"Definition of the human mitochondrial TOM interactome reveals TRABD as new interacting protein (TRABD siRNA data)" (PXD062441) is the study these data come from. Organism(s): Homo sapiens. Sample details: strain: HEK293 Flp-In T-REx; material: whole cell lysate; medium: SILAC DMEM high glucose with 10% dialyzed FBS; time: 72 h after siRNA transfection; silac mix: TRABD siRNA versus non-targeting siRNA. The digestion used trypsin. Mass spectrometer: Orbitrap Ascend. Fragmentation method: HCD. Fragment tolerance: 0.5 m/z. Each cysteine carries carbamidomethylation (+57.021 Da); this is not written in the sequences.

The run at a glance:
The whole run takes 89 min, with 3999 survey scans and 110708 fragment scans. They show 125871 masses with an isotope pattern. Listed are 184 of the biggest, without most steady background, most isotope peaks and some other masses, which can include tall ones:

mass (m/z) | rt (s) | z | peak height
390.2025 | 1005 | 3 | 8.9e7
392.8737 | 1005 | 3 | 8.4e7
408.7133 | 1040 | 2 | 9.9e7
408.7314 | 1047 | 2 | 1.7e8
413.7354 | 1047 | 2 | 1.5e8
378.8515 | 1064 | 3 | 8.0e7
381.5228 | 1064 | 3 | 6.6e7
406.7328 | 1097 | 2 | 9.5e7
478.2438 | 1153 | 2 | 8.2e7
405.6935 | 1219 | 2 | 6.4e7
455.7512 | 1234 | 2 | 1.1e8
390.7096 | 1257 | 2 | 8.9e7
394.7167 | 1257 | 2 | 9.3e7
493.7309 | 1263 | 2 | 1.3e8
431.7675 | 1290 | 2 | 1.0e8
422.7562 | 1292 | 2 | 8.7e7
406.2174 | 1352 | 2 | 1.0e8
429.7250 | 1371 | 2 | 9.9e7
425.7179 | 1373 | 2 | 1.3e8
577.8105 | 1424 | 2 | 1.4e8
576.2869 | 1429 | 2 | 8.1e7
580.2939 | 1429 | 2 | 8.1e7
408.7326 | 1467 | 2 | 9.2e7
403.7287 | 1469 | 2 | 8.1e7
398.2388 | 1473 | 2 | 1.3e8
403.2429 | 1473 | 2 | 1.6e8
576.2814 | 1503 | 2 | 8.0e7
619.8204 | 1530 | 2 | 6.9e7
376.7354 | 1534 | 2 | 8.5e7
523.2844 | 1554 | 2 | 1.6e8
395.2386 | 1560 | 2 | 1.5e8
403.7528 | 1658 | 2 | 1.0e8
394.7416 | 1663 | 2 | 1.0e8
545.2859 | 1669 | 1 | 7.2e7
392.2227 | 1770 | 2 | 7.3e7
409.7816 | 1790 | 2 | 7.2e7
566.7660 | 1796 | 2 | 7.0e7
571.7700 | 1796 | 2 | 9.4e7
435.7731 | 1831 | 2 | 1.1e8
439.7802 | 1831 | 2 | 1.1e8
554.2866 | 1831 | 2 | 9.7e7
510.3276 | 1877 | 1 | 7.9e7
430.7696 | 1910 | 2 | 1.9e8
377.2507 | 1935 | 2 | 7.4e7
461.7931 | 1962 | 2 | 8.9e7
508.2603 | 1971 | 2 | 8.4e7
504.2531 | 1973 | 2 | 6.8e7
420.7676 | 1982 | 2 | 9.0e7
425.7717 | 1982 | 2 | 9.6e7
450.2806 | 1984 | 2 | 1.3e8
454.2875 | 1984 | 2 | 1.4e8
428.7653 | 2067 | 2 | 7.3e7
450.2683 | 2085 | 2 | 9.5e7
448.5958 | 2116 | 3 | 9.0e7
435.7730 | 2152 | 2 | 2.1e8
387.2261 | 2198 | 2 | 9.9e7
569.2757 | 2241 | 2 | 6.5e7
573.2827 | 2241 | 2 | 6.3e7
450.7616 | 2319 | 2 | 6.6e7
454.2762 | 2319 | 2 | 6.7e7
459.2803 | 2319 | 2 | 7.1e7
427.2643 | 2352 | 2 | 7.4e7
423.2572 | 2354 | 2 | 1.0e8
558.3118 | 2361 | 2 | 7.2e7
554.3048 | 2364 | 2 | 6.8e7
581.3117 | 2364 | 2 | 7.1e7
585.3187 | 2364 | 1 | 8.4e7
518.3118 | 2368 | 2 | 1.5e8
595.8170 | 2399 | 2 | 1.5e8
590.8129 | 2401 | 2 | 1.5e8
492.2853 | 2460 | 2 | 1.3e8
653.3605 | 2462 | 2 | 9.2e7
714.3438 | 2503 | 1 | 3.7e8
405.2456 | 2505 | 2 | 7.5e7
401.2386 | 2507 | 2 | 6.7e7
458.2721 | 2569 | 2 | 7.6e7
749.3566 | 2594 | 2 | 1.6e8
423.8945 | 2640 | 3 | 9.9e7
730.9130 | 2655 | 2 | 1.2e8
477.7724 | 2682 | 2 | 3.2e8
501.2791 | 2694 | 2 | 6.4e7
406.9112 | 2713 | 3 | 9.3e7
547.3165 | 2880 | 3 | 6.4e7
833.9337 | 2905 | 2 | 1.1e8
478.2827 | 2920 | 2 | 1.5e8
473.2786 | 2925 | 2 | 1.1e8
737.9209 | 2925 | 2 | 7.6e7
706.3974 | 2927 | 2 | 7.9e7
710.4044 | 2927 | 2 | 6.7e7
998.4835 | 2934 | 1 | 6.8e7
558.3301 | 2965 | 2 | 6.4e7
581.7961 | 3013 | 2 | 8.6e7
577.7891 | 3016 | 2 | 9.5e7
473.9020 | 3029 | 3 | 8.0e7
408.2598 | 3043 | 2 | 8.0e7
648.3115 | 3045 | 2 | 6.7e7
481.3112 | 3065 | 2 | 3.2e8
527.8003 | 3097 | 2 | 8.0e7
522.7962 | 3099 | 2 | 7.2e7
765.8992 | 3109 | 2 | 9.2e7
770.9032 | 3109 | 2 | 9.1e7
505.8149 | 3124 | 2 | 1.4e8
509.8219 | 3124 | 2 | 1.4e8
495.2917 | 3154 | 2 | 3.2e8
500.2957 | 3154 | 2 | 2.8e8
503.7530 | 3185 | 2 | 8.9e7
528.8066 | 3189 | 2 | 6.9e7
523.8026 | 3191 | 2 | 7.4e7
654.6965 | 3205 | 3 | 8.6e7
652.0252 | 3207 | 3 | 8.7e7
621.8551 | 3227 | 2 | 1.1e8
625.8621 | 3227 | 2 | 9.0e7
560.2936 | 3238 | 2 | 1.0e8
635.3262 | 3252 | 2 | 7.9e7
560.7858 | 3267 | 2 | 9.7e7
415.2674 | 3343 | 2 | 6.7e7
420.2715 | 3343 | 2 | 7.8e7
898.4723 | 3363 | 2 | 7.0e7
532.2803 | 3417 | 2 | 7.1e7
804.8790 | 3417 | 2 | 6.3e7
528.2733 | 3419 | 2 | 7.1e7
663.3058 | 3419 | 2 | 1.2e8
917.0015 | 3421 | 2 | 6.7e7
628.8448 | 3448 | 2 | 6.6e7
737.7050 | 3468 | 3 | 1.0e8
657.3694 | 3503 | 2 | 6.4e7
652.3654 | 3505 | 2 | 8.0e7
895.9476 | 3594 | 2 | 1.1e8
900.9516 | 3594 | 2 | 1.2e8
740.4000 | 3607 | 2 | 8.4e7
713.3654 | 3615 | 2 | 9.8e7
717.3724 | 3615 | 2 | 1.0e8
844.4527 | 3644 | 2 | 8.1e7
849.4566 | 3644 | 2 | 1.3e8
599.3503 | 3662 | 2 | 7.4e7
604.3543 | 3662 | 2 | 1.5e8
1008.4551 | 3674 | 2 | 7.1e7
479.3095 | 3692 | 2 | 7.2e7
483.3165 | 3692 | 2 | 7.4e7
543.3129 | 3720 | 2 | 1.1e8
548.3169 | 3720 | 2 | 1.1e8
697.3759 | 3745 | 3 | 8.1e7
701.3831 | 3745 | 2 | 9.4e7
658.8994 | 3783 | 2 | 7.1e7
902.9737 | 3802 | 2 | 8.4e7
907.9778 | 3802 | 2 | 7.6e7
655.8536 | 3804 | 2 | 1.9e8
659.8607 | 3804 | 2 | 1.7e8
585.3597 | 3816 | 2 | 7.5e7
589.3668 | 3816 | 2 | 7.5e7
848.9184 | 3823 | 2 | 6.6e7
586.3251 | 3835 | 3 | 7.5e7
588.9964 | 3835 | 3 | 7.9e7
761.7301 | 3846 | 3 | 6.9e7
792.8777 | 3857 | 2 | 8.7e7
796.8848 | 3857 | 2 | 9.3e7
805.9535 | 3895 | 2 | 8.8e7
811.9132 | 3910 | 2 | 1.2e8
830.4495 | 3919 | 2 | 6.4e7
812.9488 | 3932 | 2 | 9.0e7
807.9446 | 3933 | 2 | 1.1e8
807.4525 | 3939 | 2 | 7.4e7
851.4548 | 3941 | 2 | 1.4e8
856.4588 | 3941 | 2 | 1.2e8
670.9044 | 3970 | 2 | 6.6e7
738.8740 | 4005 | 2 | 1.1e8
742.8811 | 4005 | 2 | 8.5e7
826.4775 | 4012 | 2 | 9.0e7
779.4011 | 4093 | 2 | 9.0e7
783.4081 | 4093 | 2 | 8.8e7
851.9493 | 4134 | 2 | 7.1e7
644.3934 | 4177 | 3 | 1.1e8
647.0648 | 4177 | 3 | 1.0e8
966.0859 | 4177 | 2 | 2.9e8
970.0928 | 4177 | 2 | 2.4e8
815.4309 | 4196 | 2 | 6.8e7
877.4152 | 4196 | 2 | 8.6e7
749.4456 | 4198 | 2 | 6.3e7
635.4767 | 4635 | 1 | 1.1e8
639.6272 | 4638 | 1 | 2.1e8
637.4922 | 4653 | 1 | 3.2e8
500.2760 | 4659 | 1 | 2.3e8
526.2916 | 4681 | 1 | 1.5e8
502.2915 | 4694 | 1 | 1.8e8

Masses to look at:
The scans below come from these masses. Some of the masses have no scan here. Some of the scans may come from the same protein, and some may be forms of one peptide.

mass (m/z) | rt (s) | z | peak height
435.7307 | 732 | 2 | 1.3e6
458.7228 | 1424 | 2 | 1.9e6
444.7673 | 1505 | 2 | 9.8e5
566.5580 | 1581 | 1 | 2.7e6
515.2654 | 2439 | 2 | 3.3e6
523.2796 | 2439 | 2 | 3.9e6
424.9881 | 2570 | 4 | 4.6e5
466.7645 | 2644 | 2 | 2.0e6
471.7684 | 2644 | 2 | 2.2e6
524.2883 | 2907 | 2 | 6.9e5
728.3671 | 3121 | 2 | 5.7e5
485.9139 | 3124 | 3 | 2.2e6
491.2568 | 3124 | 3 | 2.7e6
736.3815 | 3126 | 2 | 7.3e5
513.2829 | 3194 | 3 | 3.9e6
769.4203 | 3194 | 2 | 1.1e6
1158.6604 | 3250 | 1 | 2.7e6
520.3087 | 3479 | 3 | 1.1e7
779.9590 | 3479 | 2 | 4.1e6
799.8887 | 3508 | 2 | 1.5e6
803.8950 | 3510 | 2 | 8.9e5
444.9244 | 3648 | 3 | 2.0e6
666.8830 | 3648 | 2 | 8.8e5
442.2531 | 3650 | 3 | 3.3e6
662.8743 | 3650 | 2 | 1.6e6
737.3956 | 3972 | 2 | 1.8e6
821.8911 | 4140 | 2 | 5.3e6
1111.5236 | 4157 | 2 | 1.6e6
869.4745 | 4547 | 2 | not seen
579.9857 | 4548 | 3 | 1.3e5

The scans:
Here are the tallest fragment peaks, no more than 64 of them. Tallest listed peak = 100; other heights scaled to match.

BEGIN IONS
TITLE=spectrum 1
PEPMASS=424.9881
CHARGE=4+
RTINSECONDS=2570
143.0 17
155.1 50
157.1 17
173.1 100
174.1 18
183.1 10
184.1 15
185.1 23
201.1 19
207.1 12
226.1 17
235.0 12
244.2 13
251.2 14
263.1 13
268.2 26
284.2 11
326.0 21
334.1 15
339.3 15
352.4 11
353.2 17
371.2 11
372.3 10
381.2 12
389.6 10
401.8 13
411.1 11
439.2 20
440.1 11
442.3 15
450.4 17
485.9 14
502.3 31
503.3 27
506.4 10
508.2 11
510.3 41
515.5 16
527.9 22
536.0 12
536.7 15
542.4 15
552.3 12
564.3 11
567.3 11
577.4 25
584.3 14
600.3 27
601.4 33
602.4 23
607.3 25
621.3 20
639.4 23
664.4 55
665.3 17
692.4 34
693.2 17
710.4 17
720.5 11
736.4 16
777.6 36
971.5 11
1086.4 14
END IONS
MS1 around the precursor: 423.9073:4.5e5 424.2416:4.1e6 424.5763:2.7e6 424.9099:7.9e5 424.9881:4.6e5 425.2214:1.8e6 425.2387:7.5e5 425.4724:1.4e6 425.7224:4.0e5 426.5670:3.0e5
Candidate: AELR[Label:13C(6)15N(4)]DDPIISTHLAK[Label:13C(6)15N(2)]
Confidence: 0.99
Other contenders: none
Source protein: 26S proteasome non-ATPase regulatory subunit 11 (PSMD11, O00231)
Marked peaks:
- 155.1: y1
- 226.1: y2
- 339.3: y3
- 577.4: y5
- 664.4: y6
- 777.6: y7
- 389.6: y7^2
- 201.1: b2
- 710.4: b6
- 736.4: b13^2
- 183.1: b2-18
- 173.1: a2
- 567.3: a5
- 692.4: y12^2 or b6-18
- 665.3: y6 13C

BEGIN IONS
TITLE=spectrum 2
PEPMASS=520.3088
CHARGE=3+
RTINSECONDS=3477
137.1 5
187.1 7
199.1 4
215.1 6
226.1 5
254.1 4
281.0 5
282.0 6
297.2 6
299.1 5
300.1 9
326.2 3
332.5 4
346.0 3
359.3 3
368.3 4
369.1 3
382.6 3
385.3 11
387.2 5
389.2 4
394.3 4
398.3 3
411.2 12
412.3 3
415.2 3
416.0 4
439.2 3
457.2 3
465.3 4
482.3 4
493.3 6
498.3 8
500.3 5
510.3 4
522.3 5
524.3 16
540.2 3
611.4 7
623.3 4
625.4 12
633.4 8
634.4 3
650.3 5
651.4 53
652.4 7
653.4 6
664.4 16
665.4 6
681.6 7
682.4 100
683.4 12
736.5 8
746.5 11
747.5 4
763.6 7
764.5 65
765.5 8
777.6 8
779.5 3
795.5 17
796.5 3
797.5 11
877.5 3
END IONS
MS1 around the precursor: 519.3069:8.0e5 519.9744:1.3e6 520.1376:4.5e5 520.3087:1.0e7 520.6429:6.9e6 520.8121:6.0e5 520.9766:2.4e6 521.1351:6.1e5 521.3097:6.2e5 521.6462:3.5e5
Candidate: K[Label:13C(6)15N(2)]QSLGELIGTLNAAK[Label:13C(6)15N(2)]
Confidence: 0.99
Other contenders: none
Source protein: Triosephosphate isomerase (TPI1, P60174)
Marked peaks:
- 226.1: y2
- 297.2: y3
- 411.2: y4
- 524.3: y5
- 625.4: y6
- 682.4: y7
- 795.5: y8
- 398.3: y8^2
- 465.3: b4
- 522.3: b5
- 651.4: b6
- 764.5: b7
- 877.5: b8
- 137.1: y1-18
- 394.3: y4-17
- 664.4: y7-18
- 633.4: b6-18
- 746.5: b7-18
- 412.3: y4 13C
- 652.4: b6 13C
- 683.4: y7 13C
- 747.5: b7-18 13C
- 765.5: b7 13C
- 796.5: y8 13C

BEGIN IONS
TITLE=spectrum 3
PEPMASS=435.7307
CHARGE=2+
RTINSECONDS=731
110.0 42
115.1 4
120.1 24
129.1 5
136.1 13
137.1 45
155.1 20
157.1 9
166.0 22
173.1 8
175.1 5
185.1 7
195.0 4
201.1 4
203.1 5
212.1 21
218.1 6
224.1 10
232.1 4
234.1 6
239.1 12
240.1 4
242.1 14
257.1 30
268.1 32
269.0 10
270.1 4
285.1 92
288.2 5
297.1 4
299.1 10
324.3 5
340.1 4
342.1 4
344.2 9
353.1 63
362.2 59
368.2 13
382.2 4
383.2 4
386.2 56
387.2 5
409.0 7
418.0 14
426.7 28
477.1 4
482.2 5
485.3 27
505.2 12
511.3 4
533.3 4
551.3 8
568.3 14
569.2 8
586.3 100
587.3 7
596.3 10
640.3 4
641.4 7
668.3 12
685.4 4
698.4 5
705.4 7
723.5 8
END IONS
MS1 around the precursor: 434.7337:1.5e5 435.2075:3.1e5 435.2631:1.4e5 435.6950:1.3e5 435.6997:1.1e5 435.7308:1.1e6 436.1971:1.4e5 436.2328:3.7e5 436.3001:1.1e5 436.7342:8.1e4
Candidate: FHTVSGSK[Label:13C(6)15N(2)]
Confidence: 0.99
Other contenders: none
Source protein: Heterogeneous nuclear ribonucleoprotein A/B (HNRNPAB, Q99729)
Marked peaks:
- 155.1: y1
- 242.1: y2
- 299.1: y3
- 386.2: y4
- 586.3: y6
- 723.5: y7
- 362.2: y7^2
- 285.1: b2
- 137.1: y1-18
- 224.1: y2-18
- 568.3: y6-18
- 705.4: y7-18
- 698.4: b7-18
- 257.1: a2
- 368.2: b3-18 or y4-18
- 485.3: y5 or b4
- 426.7: p-18^2
- 110.0: immonium H
- 387.2: y4 13C
- 587.3: y6 13C

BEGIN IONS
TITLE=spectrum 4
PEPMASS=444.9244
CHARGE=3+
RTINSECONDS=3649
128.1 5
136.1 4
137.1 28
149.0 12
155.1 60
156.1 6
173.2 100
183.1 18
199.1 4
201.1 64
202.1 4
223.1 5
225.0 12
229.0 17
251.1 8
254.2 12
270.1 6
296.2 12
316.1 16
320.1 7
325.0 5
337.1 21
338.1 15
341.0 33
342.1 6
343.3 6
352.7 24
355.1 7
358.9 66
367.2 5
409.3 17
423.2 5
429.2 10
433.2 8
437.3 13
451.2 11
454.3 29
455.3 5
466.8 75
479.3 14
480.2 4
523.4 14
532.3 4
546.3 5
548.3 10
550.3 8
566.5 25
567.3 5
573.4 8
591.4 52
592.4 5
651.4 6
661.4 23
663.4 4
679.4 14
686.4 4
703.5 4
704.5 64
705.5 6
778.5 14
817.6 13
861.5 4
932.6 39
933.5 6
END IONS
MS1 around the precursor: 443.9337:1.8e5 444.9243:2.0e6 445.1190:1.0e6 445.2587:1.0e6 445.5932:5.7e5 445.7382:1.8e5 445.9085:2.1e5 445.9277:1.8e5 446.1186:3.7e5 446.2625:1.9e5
Candidate: EASIDILHSIVK[Label:13C(6)15N(2)]
Confidence: 0.99
Other contenders: none
Source protein: 26S proteasome non-ATPase regulatory subunit 11 (PSMD11, O00231)
Marked peaks:
- 155.1: y1
- 254.2: y2
- 367.2: y3
- 454.3: y4
- 591.4: y5
- 296.2: y5^2
- 704.5: y6
- 352.7: y6^2
- 817.6: y7
- 409.3: y7^2
- 932.6: y8
- 466.8: y8^2
- 523.4: y9^2
- 201.1: b2
- 137.1: y1-18
- 437.3: y4-17
- 573.4: y5-18
- 686.4: y6-18
- 183.1: b2-18
- 270.1: b3-18
- 861.5: b8-18
- 173.2: a2
- 455.3: y4 13C
- 592.4: y5 13C
- 705.5: y6 13C
- 933.5: y8 13C

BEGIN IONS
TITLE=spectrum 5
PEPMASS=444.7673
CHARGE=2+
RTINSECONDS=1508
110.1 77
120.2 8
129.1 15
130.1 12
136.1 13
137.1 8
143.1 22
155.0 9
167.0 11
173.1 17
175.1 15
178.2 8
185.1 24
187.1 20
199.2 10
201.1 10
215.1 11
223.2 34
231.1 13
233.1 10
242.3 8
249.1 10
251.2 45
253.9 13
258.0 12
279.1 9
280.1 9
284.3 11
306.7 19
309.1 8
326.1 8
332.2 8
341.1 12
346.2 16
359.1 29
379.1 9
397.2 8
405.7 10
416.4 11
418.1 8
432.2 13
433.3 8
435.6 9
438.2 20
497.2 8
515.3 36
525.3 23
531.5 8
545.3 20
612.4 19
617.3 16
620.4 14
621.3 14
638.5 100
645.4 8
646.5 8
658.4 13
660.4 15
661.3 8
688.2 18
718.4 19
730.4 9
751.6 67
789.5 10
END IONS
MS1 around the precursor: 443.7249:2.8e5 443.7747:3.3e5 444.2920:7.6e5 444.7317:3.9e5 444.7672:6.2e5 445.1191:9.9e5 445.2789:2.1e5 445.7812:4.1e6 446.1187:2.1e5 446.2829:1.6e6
Candidate: HLLSPVGR[Label:13C(6)15N(4)]
Confidence: 0.99
Other contenders: none
Source protein: Sphingomyelin phosphodiesterase 4 (SMPD4, Q9NXE4)
Marked peaks:
- 185.1: y1
- 242.3: y2
- 341.1: y3
- 438.2: y4
- 525.3: y5
- 638.5: y6
- 751.6: y7
- 251.2: b2
- 233.1: b2-18
- 346.2: b3-18
- 531.5: b5-17
- 223.2: a2
- 435.6: p-18^2

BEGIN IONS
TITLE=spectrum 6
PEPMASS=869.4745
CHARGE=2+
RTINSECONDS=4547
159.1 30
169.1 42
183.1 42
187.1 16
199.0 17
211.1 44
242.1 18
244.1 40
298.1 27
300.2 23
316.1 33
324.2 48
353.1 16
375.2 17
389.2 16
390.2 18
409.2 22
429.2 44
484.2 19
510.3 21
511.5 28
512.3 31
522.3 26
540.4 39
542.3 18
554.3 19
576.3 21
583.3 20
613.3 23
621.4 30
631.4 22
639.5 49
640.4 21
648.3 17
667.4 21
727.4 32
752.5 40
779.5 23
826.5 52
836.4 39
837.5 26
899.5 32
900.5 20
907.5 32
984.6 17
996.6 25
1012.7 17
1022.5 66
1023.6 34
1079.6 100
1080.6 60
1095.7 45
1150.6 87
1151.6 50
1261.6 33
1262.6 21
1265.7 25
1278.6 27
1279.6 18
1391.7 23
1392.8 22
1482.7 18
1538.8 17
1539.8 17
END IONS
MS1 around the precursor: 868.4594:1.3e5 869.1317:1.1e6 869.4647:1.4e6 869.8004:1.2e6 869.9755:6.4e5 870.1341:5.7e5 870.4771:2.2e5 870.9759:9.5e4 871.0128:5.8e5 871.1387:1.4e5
Candidate: AAIGCGIVESILNWVK[Label:13C(6)15N(2)]
Confidence: 0.75
Other contenders: none
Source protein: DNA topoisomerase 2-alpha (TOP2A, P11388), if the peptide is right
Marked peaks:
- 554.3: y4
- 667.4: y5
- 996.6: y8
- 1095.7: y9
- 1265.7: y11
- 1482.7: y13
- 512.3: b6-18
- 159.1: immonium W

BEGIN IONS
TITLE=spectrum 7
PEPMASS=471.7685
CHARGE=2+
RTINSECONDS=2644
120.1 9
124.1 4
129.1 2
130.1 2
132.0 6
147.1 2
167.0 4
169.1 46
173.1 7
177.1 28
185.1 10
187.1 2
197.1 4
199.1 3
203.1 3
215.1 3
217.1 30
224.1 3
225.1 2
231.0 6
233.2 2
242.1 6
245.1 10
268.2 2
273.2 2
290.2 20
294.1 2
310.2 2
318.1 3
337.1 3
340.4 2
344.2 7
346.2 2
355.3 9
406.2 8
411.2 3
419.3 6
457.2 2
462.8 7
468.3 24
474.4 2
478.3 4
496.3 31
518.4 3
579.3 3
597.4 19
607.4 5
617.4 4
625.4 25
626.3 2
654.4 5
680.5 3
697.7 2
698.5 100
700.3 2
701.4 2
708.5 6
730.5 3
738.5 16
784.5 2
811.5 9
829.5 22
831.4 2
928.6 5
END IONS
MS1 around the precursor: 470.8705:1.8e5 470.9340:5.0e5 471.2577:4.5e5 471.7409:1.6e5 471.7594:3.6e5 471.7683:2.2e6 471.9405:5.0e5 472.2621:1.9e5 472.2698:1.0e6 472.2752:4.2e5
Candidate: LMTEILGR[Label:13C(6)15N(4)]
Confidence: 0.99
Other contenders: none
Source protein: Cleavage and polyadenylation specificity factor subunit 5 (NUDT21, O43809)
Marked peaks:
- 185.1: y1
- 242.1: y2
- 355.3: y3
- 468.3: y4
- 597.4: y5
- 698.5: y6
- 829.5: y7
- 245.1: b2
- 701.4: b6
- 167.0: y1-18
- 224.1: y2-18
- 337.1: y3-18
- 579.3: y5-18
- 290.2: y5-18^2
- 680.5: y6-18
- 811.5: y7-18
- 457.2: b4-18
- 217.1: a2
- 318.1: a3
- 462.8: p-18^2

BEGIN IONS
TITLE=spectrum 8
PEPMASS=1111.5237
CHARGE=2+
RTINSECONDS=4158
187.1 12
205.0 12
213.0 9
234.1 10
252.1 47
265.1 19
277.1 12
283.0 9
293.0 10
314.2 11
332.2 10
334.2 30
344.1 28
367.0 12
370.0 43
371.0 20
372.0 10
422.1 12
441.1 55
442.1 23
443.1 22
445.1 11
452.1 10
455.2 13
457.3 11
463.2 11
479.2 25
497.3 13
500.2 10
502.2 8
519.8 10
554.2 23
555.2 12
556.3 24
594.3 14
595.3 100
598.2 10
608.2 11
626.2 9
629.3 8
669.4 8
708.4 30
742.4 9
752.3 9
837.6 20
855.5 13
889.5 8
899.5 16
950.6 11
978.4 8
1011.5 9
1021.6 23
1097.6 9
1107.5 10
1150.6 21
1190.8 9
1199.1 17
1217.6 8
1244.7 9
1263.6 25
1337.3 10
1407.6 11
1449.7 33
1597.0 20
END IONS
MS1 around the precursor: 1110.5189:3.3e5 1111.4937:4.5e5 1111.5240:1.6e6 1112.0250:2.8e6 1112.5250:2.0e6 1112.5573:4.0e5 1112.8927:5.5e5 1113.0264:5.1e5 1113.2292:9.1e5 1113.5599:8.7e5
Candidate: EYFGEFGEIEAIELPMDPK[Label:13C(6)15N(2)]
Confidence: 0.99
Other contenders: none
Source protein: Heterogeneous nuclear ribonucleoprotein A/B (HNRNPAB, Q99729)
Marked peaks:
- 252.1: y2
- 595.3: y5
- 708.4: y6
- 837.6: y7
- 950.6: y8
- 1021.6: y9
- 1150.6: y10
- 1263.6: y11
- 1449.7: y13
- 293.0: b2
- 497.3: b4
- 626.2: b5
- 234.1: y2-18
- 502.2: y9-18^2
- 422.1: b3-18
- 479.2: b4-18
- 608.2: b5-18
- 265.1: a2
- 598.2: a5

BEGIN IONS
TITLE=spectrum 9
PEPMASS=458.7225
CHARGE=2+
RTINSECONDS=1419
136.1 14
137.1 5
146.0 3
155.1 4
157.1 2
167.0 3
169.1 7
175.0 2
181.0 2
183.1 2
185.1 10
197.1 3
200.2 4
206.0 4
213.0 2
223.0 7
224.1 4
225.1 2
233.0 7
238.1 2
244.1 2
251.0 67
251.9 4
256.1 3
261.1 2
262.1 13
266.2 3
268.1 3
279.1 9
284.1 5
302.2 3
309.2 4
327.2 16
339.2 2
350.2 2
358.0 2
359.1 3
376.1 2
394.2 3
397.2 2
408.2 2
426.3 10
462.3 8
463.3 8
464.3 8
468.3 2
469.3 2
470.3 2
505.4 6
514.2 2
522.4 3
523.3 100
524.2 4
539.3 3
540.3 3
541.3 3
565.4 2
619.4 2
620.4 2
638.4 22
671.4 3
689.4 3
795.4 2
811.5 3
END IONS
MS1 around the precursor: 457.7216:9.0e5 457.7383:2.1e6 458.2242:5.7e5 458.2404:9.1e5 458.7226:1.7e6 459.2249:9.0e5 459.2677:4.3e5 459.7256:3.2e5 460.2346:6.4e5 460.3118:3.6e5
Candidate: DYDPVAAR[Label:13C(6)15N(4)]
Confidence: 0.99
Other contenders: none
Source protein: Microtubule-associated protein RP/EB family member 1 (MAPRE1, Q15691)
Marked peaks:
- 185.1: y1
- 256.1: y2
- 327.2: y3
- 426.3: y4
- 523.3: y5
- 638.4: y6
- 279.1: b2
- 394.2: b3
- 238.1: y2-18
- 309.2: y3-18
- 505.4: y5-18
- 261.1: b2-18
- 376.1: b3-18
- 251.0: a2
- 262.1: y5^2 or b2-17
- 136.1: immonium Y
- 524.2: y5 13C

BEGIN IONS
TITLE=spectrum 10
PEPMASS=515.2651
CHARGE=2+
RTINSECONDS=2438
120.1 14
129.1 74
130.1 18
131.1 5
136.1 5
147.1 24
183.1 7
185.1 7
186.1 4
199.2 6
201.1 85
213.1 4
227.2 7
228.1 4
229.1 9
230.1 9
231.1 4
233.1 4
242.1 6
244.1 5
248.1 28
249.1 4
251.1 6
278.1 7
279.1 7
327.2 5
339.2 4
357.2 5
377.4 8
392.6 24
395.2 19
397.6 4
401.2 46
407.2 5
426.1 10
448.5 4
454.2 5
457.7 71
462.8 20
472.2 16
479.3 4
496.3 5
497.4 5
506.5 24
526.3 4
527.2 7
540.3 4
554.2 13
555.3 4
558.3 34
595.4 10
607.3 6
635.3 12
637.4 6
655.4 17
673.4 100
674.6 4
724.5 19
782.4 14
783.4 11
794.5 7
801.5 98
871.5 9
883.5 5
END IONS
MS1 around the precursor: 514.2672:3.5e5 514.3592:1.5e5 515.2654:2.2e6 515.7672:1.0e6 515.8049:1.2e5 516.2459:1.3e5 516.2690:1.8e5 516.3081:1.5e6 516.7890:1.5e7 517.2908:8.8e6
Candidate: DLKDYFTK
Confidence: 0.99
Other contenders: none
Source protein: Heterogeneous nuclear ribonucleoprotein A/B (HNRNPAB, Q99729)
Marked peaks:
- 147.1: y1
- 248.1: y2
- 395.2: y3
- 558.3: y4
- 673.4: y5
- 801.5: y6
- 401.2: y6^2
- 457.7: y7^2
- 229.1: b2
- 357.2: b3
- 472.2: b4
- 635.3: b5
- 782.4: b6
- 883.5: b7
- 129.1: y1-18
- 230.1: y2-18
- 540.3: y4-18
- 655.4: y5-18
- 339.2: b3-18
- 454.2: b4-18
- 201.1: a2
- 607.3: a5
- 506.5: p-18^2
- 120.1: immonium F
- 136.1: immonium Y
- 674.6: y5 13C

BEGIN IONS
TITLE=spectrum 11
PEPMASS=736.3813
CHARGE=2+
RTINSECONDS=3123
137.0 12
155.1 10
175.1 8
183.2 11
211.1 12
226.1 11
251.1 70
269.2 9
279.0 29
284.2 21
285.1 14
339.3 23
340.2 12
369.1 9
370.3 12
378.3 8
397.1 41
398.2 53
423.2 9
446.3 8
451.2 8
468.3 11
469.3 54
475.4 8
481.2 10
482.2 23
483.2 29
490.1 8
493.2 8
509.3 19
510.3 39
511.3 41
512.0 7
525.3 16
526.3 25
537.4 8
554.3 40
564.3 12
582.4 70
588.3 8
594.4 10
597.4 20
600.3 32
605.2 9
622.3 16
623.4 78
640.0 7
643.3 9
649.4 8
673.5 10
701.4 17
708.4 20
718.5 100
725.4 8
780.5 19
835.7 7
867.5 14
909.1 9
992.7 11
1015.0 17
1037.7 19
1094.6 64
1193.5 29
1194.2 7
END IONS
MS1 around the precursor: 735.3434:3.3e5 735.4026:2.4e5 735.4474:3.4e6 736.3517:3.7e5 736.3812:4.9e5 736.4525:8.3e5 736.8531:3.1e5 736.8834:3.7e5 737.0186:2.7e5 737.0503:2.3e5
Candidate: MFVGGLSWDTSK[Label:13C(6)15N(2)]K[Label:13C(6)15N(2)]
Confidence: 0.99
Other contenders: none
Source protein: Heterogeneous nuclear ribonucleoprotein A/B (HNRNPAB, Q99729)
Marked peaks:
- 155.1: y1
- 594.4: y5
- 780.5: y6
- 867.5: y7
- 1037.7: y9
- 1094.6: y10
- 1193.5: y11
- 597.4: y11^2
- 279.0: b2
- 605.2: b6
- 251.1: a2

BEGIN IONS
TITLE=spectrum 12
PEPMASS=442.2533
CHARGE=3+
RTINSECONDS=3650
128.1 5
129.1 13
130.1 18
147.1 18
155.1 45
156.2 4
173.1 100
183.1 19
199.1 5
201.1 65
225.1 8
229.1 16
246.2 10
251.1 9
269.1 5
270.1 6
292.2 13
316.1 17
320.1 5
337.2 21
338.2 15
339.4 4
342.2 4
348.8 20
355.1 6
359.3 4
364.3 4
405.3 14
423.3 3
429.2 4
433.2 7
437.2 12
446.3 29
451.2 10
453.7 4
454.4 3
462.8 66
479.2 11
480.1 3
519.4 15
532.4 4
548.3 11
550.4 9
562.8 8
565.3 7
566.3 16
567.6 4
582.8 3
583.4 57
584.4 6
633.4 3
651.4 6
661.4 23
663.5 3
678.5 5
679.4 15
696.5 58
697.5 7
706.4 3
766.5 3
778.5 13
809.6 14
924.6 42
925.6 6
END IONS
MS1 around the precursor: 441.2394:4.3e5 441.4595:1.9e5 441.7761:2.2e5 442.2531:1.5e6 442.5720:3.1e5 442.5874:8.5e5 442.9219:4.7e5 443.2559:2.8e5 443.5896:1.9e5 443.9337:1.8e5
Relative to scan 4, this peptide measures about 8.01 Da lighter. The peaks in common include scan 4's b2. Shifted by that mass: that scan's y1 to 147.1, y2 to 246.2, y3 to 359.3, y4 to 446.3, y5 to 583.4.
Candidate: EASIDILHSIVK
Confidence: 0.99
Other contenders: none
Source protein: 26S proteasome non-ATPase regulatory subunit 11 (PSMD11, O00231)
Marked peaks:
- 147.1: y1
- 246.2: y2
- 359.3: y3
- 446.3: y4
- 583.4: y5
- 292.2: y5^2
- 696.5: y6
- 348.8: y6^2
- 809.6: y7
- 405.3: y7^2
- 924.6: y8
- 462.8: y8^2
- 519.4: y9^2
- 562.8: y10^2
- 201.1: b2
- 129.1: y1-18
- 130.1: y1-17
- 565.3: y5-18
- 566.3: y5-17
- 679.4: y6-17
- 183.1: b2-18
- 270.1: b3-18
- 173.1: a2
- 584.4: y5 13C
- 697.5: y6 13C
- 925.6: y8 13C

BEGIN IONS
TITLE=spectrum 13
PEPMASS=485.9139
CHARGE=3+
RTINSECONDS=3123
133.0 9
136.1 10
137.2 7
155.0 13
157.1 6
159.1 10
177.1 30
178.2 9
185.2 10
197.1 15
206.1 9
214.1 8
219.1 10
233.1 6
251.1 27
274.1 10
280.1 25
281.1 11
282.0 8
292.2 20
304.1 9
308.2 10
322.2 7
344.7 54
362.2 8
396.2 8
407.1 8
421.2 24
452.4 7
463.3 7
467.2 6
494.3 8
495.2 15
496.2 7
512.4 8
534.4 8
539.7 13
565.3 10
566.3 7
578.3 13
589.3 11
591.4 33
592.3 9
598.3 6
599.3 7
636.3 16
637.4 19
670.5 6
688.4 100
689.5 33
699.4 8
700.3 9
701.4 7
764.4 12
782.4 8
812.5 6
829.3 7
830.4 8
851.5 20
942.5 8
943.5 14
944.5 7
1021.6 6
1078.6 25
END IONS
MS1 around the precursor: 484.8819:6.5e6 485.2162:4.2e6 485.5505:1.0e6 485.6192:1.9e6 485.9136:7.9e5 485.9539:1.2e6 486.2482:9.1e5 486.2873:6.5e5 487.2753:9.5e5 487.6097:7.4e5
Relative to scan 11, this peptide measures about 16.03 Da lighter. Shifted by that mass: scan 11's y5 to 578.3, y6 to 764.4, y7 to 851.5, y9 to 1021.6, y10 to 1078.6.
Candidate: MFVGGLSWDTSKK
Confidence: 0.99
Other contenders: none
Source protein: Heterogeneous nuclear ribonucleoprotein A/B (HNRNPAB, Q99729)
Marked peaks:
- 362.2: y3
- 463.3: y4
- 578.3: y5
- 764.4: y6
- 851.5: y7
- 1021.6: y9
- 1078.6: y10
- 539.7: y10^2
- 589.3: y11^2
- 591.4: b11^2
- 251.1: a2
- 159.1: immonium W

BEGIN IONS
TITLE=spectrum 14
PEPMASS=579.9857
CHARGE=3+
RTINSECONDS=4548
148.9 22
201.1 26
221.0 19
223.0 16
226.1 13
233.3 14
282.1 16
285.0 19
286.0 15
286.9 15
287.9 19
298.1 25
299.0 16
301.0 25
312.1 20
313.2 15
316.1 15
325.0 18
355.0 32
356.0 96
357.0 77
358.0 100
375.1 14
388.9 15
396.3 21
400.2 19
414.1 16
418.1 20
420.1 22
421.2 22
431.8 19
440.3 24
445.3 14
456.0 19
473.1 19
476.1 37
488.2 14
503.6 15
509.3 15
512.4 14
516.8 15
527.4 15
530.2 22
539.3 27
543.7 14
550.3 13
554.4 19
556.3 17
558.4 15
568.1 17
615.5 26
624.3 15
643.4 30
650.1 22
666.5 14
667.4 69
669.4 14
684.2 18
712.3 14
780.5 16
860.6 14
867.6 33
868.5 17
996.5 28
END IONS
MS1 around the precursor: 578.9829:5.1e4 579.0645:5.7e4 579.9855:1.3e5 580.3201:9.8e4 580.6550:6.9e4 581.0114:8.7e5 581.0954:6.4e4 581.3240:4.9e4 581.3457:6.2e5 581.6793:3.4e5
Candidate: AAIGCGIVESILNWVK[Label:13C(6)15N(2)]
Confidence: 0.99
Other contenders: none
Source protein: DNA topoisomerase 2-alpha (TOP2A, P11388)
Marked peaks:
- 440.3: y3
- 554.4: y4
- 667.4: y5
- 780.5: y6
- 867.6: y7
- 996.5: y8
- 473.1: b5
- 530.2: b6
- 643.4: b7
- 650.1: b13^2
- 868.5: y7 13C

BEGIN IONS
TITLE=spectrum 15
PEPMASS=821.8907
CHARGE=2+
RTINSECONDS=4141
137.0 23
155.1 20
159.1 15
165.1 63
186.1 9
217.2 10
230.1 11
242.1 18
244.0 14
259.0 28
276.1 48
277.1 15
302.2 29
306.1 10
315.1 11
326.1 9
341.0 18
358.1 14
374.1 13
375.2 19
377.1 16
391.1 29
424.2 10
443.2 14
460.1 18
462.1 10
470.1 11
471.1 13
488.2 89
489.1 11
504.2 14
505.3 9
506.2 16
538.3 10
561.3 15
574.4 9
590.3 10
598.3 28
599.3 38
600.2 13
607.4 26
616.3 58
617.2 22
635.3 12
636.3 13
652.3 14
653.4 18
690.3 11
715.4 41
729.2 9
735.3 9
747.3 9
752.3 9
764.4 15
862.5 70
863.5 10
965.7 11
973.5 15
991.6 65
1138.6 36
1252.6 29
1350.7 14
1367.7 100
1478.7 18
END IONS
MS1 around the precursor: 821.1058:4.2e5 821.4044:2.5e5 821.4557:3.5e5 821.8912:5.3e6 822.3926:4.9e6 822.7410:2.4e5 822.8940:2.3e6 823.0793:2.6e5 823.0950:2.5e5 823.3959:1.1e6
Candidate: FQDNFEFVQWFK[Label:13C(6)15N(2)]
Confidence: 0.99
Other contenders: none
Source protein: Microtubule-associated protein RP/EB family member 1 (MAPRE1, Q15691)
Marked peaks:
- 155.1: y1
- 302.2: y2
- 488.2: y3
- 616.3: y4
- 715.4: y5
- 862.5: y6
- 991.6: y7
- 1138.6: y8
- 1252.6: y9
- 1367.7: y10
- 276.1: b2
- 391.1: b3
- 652.3: b5
- 598.3: y4-18
- 599.3: y4-17
- 973.5: y7-18
- 1350.7: y10-17
- 1478.7: y11-17
- 259.0: b2-17
- 374.1: b3-17
- 635.3: b5-17
- 764.4: b6-17
- 159.1: immonium W
- 489.1: y3 13C
- 600.2: y4-17 13C
- 617.2: y4 13C
- 863.5: y6 13C

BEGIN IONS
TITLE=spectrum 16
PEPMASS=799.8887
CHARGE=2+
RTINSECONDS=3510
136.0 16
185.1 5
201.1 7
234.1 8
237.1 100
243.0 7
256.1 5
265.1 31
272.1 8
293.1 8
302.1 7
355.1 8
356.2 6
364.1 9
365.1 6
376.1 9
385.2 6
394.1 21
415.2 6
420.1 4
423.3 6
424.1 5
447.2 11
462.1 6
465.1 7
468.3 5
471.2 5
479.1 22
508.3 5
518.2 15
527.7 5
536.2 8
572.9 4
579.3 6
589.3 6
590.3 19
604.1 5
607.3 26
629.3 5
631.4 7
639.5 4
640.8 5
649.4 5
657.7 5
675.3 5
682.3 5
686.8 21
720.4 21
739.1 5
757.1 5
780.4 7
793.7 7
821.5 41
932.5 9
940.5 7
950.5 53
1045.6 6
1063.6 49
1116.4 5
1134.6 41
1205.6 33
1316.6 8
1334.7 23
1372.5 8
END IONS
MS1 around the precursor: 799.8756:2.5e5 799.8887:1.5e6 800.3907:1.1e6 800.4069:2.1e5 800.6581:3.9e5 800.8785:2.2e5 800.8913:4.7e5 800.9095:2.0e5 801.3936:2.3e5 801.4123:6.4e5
Candidate: TYEAALETIQNMSK
Confidence: 0.99
Other contenders: none
Source protein: 26S proteasome non-ATPase regulatory subunit 11 (PSMD11, O00231)
Marked peaks:
- 234.1: y2
- 479.1: y4
- 607.3: y5
- 720.4: y6
- 821.5: y7
- 950.5: y8
- 1063.6: y9
- 1134.6: y10
- 1205.6: y11
- 1334.7: y12
- 265.1: b2
- 394.1: b3
- 465.1: b4
- 536.2: b5
- 649.4: b6
- 462.1: y4-17
- 589.3: y5-18
- 590.3: y5-17
- 932.5: y8-18
- 1045.6: y9-18
- 1316.6: y12-18
- 376.1: b3-18
- 447.2: b4-18
- 518.2: b5-18
- 631.4: b6-18
- 237.1: a2
- 508.3: a5
- 136.0: immonium Y

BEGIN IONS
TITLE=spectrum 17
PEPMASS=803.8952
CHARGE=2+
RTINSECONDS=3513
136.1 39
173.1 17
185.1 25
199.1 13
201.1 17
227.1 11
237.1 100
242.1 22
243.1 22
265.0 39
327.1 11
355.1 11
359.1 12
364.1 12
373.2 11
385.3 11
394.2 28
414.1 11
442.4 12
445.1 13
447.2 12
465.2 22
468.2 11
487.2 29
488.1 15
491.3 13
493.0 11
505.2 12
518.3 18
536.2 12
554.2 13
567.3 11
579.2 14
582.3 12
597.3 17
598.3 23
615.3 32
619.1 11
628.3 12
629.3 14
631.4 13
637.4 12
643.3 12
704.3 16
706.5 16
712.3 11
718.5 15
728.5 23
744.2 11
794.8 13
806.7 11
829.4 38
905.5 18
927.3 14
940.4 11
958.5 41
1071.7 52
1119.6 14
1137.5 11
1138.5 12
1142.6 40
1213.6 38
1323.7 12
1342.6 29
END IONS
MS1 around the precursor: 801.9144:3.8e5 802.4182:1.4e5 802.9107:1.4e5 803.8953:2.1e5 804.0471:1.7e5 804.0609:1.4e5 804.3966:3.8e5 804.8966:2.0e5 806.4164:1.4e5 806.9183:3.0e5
Relative to scan 16, the neutral mass is about 8.01 Da heavier. Recurring here: that scan's b2, b3, b4 and b5. Shifted by that mass: scan 16's y2 to 242.1, y4 to 487.2, y5 to 615.3, y6 to 728.5, y7 to 829.4.
Candidate: TYEAALETIQNMSK[Label:13C(6)15N(2)]
Confidence: 0.99
Other contenders: none
Source protein: 26S proteasome non-ATPase regulatory subunit 11 (PSMD11, O00231)
Marked peaks:
- 242.1: y2
- 373.2: y3
- 487.2: y4
- 615.3: y5
- 728.5: y6
- 829.4: y7
- 958.5: y8
- 1071.7: y9
- 1142.6: y10
- 1213.6: y11
- 1342.6: y12
- 265.0: b2
- 394.2: b3
- 465.2: b4
- 536.2: b5
- 597.3: y5-18
- 447.2: b4-18
- 518.3: b5-18
- 237.1: a2
- 598.3: y5-17 or y11-18^2
- 794.8: p-18^2
- 136.1: immonium Y

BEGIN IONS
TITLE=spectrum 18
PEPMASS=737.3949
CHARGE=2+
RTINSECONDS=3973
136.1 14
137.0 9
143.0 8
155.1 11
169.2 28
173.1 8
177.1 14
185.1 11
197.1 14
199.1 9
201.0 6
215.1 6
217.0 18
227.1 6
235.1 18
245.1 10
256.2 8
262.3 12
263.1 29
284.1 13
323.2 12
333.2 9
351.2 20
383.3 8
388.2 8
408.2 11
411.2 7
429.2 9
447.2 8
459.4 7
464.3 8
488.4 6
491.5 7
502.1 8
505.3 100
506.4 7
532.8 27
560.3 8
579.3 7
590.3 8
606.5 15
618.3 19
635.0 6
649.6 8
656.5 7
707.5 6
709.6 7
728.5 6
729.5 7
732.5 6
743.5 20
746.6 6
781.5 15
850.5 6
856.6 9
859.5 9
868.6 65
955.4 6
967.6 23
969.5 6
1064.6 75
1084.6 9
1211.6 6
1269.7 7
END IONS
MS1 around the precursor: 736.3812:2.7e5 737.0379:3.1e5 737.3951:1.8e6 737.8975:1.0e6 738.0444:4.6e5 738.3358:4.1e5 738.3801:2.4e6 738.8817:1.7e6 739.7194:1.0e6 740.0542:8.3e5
Candidate: FDFPVSYLPGPVK[Label:13C(6)15N(2)]
Confidence: 0.99
Other contenders: none
Source protein: Sphingomyelin phosphodiesterase 4 (SMPD4, Q9NXE4)
Marked peaks:
- 155.1: y1
- 351.2: y3
- 408.2: y4
- 505.3: y5
- 618.3: y6
- 781.5: y7
- 868.6: y8
- 967.6: y9
- 1064.6: y10
- 532.8: y10^2
- 1211.6: y11
- 263.1: b2
- 969.5: b8
- 333.2: y3-18
- 488.4: y5-17
- 850.5: y8-18
- 245.1: b2-18
- 235.1: a2
- 606.5: y11^2 or b5
- 728.5: p-18^2
- 136.1: immonium Y
- 506.4: y5 13C

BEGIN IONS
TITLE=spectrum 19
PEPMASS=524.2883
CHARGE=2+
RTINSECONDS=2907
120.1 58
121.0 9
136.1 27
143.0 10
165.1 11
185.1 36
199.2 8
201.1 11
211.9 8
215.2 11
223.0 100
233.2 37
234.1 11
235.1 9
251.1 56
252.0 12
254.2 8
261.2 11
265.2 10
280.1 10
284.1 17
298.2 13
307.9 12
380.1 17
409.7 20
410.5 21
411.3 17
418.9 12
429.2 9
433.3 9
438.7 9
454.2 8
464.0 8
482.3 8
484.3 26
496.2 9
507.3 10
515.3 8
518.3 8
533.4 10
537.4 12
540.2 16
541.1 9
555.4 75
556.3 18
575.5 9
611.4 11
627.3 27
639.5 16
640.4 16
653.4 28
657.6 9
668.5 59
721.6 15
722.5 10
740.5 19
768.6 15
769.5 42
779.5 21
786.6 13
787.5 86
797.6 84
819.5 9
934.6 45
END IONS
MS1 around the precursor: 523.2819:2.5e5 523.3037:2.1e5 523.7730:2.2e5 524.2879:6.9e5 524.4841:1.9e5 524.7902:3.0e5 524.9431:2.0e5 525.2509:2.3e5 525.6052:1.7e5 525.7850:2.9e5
Candidate: SYEIASLVR[Label:13C(6)15N(4)]
Confidence: 0.99
Other contenders: none
Source protein: Sphingomyelin phosphodiesterase 4 (SMPD4, Q9NXE4)
Marked peaks:
- 185.1: y1
- 284.1: y2
- 484.3: y4
- 555.4: y5
- 668.5: y6
- 797.6: y7
- 251.1: b2
- 380.1: b3
- 233.2: b2-18
- 223.0: a2
- 515.3: p-18^2
- 136.1: immonium Y
- 556.3: y5 13C

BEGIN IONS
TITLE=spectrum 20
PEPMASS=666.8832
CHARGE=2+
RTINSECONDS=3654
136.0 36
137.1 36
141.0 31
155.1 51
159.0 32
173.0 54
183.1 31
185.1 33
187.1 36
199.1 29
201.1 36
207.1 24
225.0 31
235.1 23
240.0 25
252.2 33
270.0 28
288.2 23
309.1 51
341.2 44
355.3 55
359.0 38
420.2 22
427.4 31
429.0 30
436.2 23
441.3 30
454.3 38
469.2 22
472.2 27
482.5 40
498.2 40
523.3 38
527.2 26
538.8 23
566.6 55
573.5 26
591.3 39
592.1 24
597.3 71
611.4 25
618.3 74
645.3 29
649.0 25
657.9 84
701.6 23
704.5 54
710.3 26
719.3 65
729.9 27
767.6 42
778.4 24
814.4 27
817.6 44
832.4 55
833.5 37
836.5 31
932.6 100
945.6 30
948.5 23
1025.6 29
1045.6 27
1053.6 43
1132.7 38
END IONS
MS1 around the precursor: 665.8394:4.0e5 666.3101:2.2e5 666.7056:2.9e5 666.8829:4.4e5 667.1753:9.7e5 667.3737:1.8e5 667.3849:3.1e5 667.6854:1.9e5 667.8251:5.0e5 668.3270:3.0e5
The same neutral mass as scan 4, in a different charge state and at about the same time. Recurring here: that scan's b2, y1, y4, y5, y6, y7, y8 and y9^2.
Candidate: EASIDILHSIVK[Label:13C(6)15N(2)]
Confidence: 0.99
Other contenders: none
Source protein: 26S proteasome non-ATPase regulatory subunit 11 (PSMD11, O00231)
Marked peaks:
- 155.1: y1
- 454.3: y4
- 591.3: y5
- 704.5: y6
- 817.6: y7
- 932.6: y8
- 1045.6: y9
- 523.3: y9^2
- 1132.7: y10
- 201.1: b2
- 288.2: b3
- 436.2: y4-18
- 183.1: b2-18
- 270.0: b3-18
- 498.2: b5-18
- 948.5: b9-18
- 173.0: a2
- 657.9: p-18^2

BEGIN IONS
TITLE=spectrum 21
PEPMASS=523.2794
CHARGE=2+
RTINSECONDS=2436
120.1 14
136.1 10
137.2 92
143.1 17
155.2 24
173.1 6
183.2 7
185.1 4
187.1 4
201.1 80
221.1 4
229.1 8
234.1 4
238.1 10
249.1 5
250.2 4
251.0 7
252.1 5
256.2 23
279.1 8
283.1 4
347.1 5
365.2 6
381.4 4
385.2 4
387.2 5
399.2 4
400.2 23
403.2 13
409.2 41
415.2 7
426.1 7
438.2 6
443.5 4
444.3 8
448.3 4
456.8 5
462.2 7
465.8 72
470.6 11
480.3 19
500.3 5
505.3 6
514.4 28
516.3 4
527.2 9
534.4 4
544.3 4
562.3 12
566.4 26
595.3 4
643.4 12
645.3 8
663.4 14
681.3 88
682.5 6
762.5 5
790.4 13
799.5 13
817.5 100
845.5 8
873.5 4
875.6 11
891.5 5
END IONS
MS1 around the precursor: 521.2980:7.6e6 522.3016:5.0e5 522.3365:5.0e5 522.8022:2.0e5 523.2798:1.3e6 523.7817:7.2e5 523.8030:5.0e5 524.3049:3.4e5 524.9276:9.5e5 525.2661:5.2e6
Compared with scan 10, the neutral mass is about 16.03 Da heavier. Shared peaks include scan 10's b2. Moved by the same mass, divided by the ion's charge: scan 10's y6 to 817.5, y6^2 to 409.2, y7^2 to 465.8.
Candidate: DLK[Label:13C(6)15N(2)]DYFTK[Label:13C(6)15N(2)]
Confidence: 0.99
Other contenders: none
Source protein: Heterogeneous nuclear ribonucleoprotein A/B (HNRNPAB, Q99729)
Marked peaks:
- 155.2: y1
- 256.2: y2
- 403.2: y3
- 566.4: y4
- 681.3: y5
- 817.5: y6
- 409.2: y6^2
- 465.8: y7^2
- 229.1: b2
- 365.2: b3
- 480.3: b4
- 643.4: b5
- 790.4: b6
- 891.5: b7
- 137.2: y1-18
- 385.2: y3-18
- 663.4: y5-18
- 799.5: y6-18
- 462.2: b4-18
- 873.5: b7-18
- 201.1: a2
- 514.4: p-18^2
- 120.1: immonium F
- 136.1: immonium Y
- 682.5: y5 13C

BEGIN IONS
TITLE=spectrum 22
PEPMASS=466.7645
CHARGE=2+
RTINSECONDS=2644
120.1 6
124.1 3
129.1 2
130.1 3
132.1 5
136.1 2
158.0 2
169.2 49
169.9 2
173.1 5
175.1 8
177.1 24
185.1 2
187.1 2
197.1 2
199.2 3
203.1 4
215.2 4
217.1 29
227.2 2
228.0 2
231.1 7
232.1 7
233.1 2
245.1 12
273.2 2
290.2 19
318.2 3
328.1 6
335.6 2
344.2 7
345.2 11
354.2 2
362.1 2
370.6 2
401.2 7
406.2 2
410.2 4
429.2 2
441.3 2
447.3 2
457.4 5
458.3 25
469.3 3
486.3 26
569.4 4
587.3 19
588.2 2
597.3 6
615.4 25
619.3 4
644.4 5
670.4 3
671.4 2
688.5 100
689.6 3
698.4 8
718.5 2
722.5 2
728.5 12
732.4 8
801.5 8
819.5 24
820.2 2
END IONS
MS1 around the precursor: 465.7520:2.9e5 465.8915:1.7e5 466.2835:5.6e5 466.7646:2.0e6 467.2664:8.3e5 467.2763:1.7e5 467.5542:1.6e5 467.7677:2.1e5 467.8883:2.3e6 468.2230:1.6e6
Relative to scan 7, this peptide measures about 10.01 Da lighter. The peaks in common include that scan's b2. Shifted by that mass: that scan's y1 to 175.1, y2 to 232.1, y3 to 345.2, y4 to 458.3, y5 to 587.3.
Candidate: LMTEILGR
Confidence: 0.99
Other contenders: none
Source protein: Cleavage and polyadenylation specificity factor subunit 5 (NUDT21, O43809)
Marked peaks:
- 175.1: y1
- 232.1: y2
- 345.2: y3
- 458.3: y4
- 587.3: y5
- 688.5: y6
- 819.5: y7
- 410.2: y7^2
- 245.1: b2
- 158.0: y1-17
- 215.2: y2-17
- 569.4: y5-18
- 670.4: y6-18
- 801.5: y7-18
- 227.2: b2-18
- 217.1: a2
- 318.2: a3
- 689.6: y6 13C

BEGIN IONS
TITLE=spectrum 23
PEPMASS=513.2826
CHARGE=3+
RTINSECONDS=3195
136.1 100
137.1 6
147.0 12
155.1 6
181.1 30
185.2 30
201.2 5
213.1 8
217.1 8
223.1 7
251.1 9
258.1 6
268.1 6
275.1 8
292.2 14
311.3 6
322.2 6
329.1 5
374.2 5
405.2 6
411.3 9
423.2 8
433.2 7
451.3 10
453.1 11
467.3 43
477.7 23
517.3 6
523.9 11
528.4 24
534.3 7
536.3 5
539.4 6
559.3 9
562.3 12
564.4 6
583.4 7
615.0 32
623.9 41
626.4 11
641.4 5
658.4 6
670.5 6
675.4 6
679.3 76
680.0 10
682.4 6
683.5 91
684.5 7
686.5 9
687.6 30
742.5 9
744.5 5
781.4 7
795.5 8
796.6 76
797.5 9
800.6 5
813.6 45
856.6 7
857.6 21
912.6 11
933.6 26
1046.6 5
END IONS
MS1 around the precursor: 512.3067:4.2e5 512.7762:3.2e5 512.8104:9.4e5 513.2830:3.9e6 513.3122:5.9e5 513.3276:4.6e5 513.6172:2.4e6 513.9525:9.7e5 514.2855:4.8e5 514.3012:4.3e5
Candidate: YQEALHLGSQLLR[Label:13C(6)15N(4)]
Confidence: 0.99
Other contenders: none
Source protein: 26S proteasome non-ATPase regulatory subunit 11 (PSMD11, O00231)
Marked peaks:
- 185.2: y1
- 411.3: y3
- 539.4: y4
- 626.4: y5
- 683.5: y6
- 796.6: y7
- 933.6: y8
- 467.3: y8^2
- 1046.6: y9
- 523.9: y9^2
- 559.3: y10^2
- 623.9: y11^2
- 292.2: b2
- 742.5: b6
- 912.6: b8
- 564.4: b10^2
- 615.0: y11-18^2
- 275.1: b2-17
- 136.1: immonium Y
- 684.5: y6 13C
- 797.5: y7 13C

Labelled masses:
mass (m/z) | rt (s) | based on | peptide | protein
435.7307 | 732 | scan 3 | FHTVSGSK[Label:13C(6)15N(2)] | HNRNPAB
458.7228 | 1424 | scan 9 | DYDPVAAR[Label:13C(6)15N(4)] | MAPRE1
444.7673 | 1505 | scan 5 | HLLSPVGR[Label:13C(6)15N(4)] | SMPD4
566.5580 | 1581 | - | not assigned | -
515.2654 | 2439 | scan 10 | DLKDYFTK | HNRNPAB
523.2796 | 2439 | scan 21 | DLK[Label:13C(6)15N(2)]DYFTK[Label:13C(6)15N(2)] | HNRNPAB
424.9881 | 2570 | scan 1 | AELR[Label:13C(6)15N(4)]DDPIISTHLAK[Label:13C(6)15N(2)] | PSMD11
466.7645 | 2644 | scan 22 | LMTEILGR | NUDT21
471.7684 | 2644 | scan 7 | LMTEILGR[Label:13C(6)15N(4)] | NUDT21
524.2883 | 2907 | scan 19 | SYEIASLVR[Label:13C(6)15N(4)] | SMPD4
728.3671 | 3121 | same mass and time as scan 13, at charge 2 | MFVGGLSWDTSKK | HNRNPAB
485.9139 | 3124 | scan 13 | MFVGGLSWDTSKK | HNRNPAB
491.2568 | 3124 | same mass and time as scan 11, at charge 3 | MFVGGLSWDTSK[Label:13C(6)15N(2)]K[Label:13C(6)15N(2)] | HNRNPAB
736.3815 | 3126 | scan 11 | MFVGGLSWDTSK[Label:13C(6)15N(2)]K[Label:13C(6)15N(2)] | HNRNPAB
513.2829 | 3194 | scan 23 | YQEALHLGSQLLR[Label:13C(6)15N(4)] | PSMD11
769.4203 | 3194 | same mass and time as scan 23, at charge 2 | YQEALHLGSQLLR[Label:13C(6)15N(4)] | PSMD11
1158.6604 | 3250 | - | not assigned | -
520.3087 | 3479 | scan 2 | K[Label:13C(6)15N(2)]QSLGELIGTLNAAK[Label:13C(6)15N(2)] | TPI1
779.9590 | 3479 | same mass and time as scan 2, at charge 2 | K[Label:13C(6)15N(2)]QSLGELIGTLNAAK[Label:13C(6)15N(2)] | TPI1
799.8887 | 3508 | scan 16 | TYEAALETIQNMSK | PSMD11
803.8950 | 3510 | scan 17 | TYEAALETIQNMSK[Label:13C(6)15N(2)] | PSMD11
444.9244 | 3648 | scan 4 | EASIDILHSIVK[Label:13C(6)15N(2)] | PSMD11
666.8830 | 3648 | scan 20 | EASIDILHSIVK[Label:13C(6)15N(2)] | PSMD11
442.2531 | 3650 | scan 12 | EASIDILHSIVK | PSMD11
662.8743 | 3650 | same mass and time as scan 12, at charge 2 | EASIDILHSIVK | PSMD11
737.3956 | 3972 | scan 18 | FDFPVSYLPGPVK[Label:13C(6)15N(2)] | SMPD4
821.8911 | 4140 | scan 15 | FQDNFEFVQWFK[Label:13C(6)15N(2)] | MAPRE1
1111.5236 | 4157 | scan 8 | EYFGEFGEIEAIELPMDPK[Label:13C(6)15N(2)] | HNRNPAB
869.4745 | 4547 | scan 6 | AAIGCGIVESILNWVK[Label:13C(6)15N(2)] (uncertain) | TOP2A, if the peptide is right
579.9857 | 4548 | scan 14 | AAIGCGIVESILNWVK[Label:13C(6)15N(2)] | TOP2A

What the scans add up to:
- Scans 1, 4, 12, 16, 17, 20 and 23: 4 peptides of 26S proteasome non-ATPase regulatory subunit 11 (PSMD11, O00231). These scans cover residues 21-32, 143-155, 311-325 and 396-409 of its 422 residues.
- Scans 3, 8, 10, 11, 13 and 21: 4 peptides of Heterogeneous nuclear ribonucleoprotein A/B (HNRNPAB, Q99729). These scans cover residues 71-91, 172-190 and 216-223 of its 332 residues.
- Scans 5, 18 and 19: 3 peptides of Sphingomyelin phosphodiesterase 4 (SMPD4, Q9NXE4). These scans cover residues 146-158, 737-745 and 789-796 of its 866 residues.
- Scans 9 and 15: 2 peptides of Microtubule-associated protein RP/EB family member 1 (MAPRE1, Q15691). These scans cover residues 101-112 and 123-130 of its 268 residues.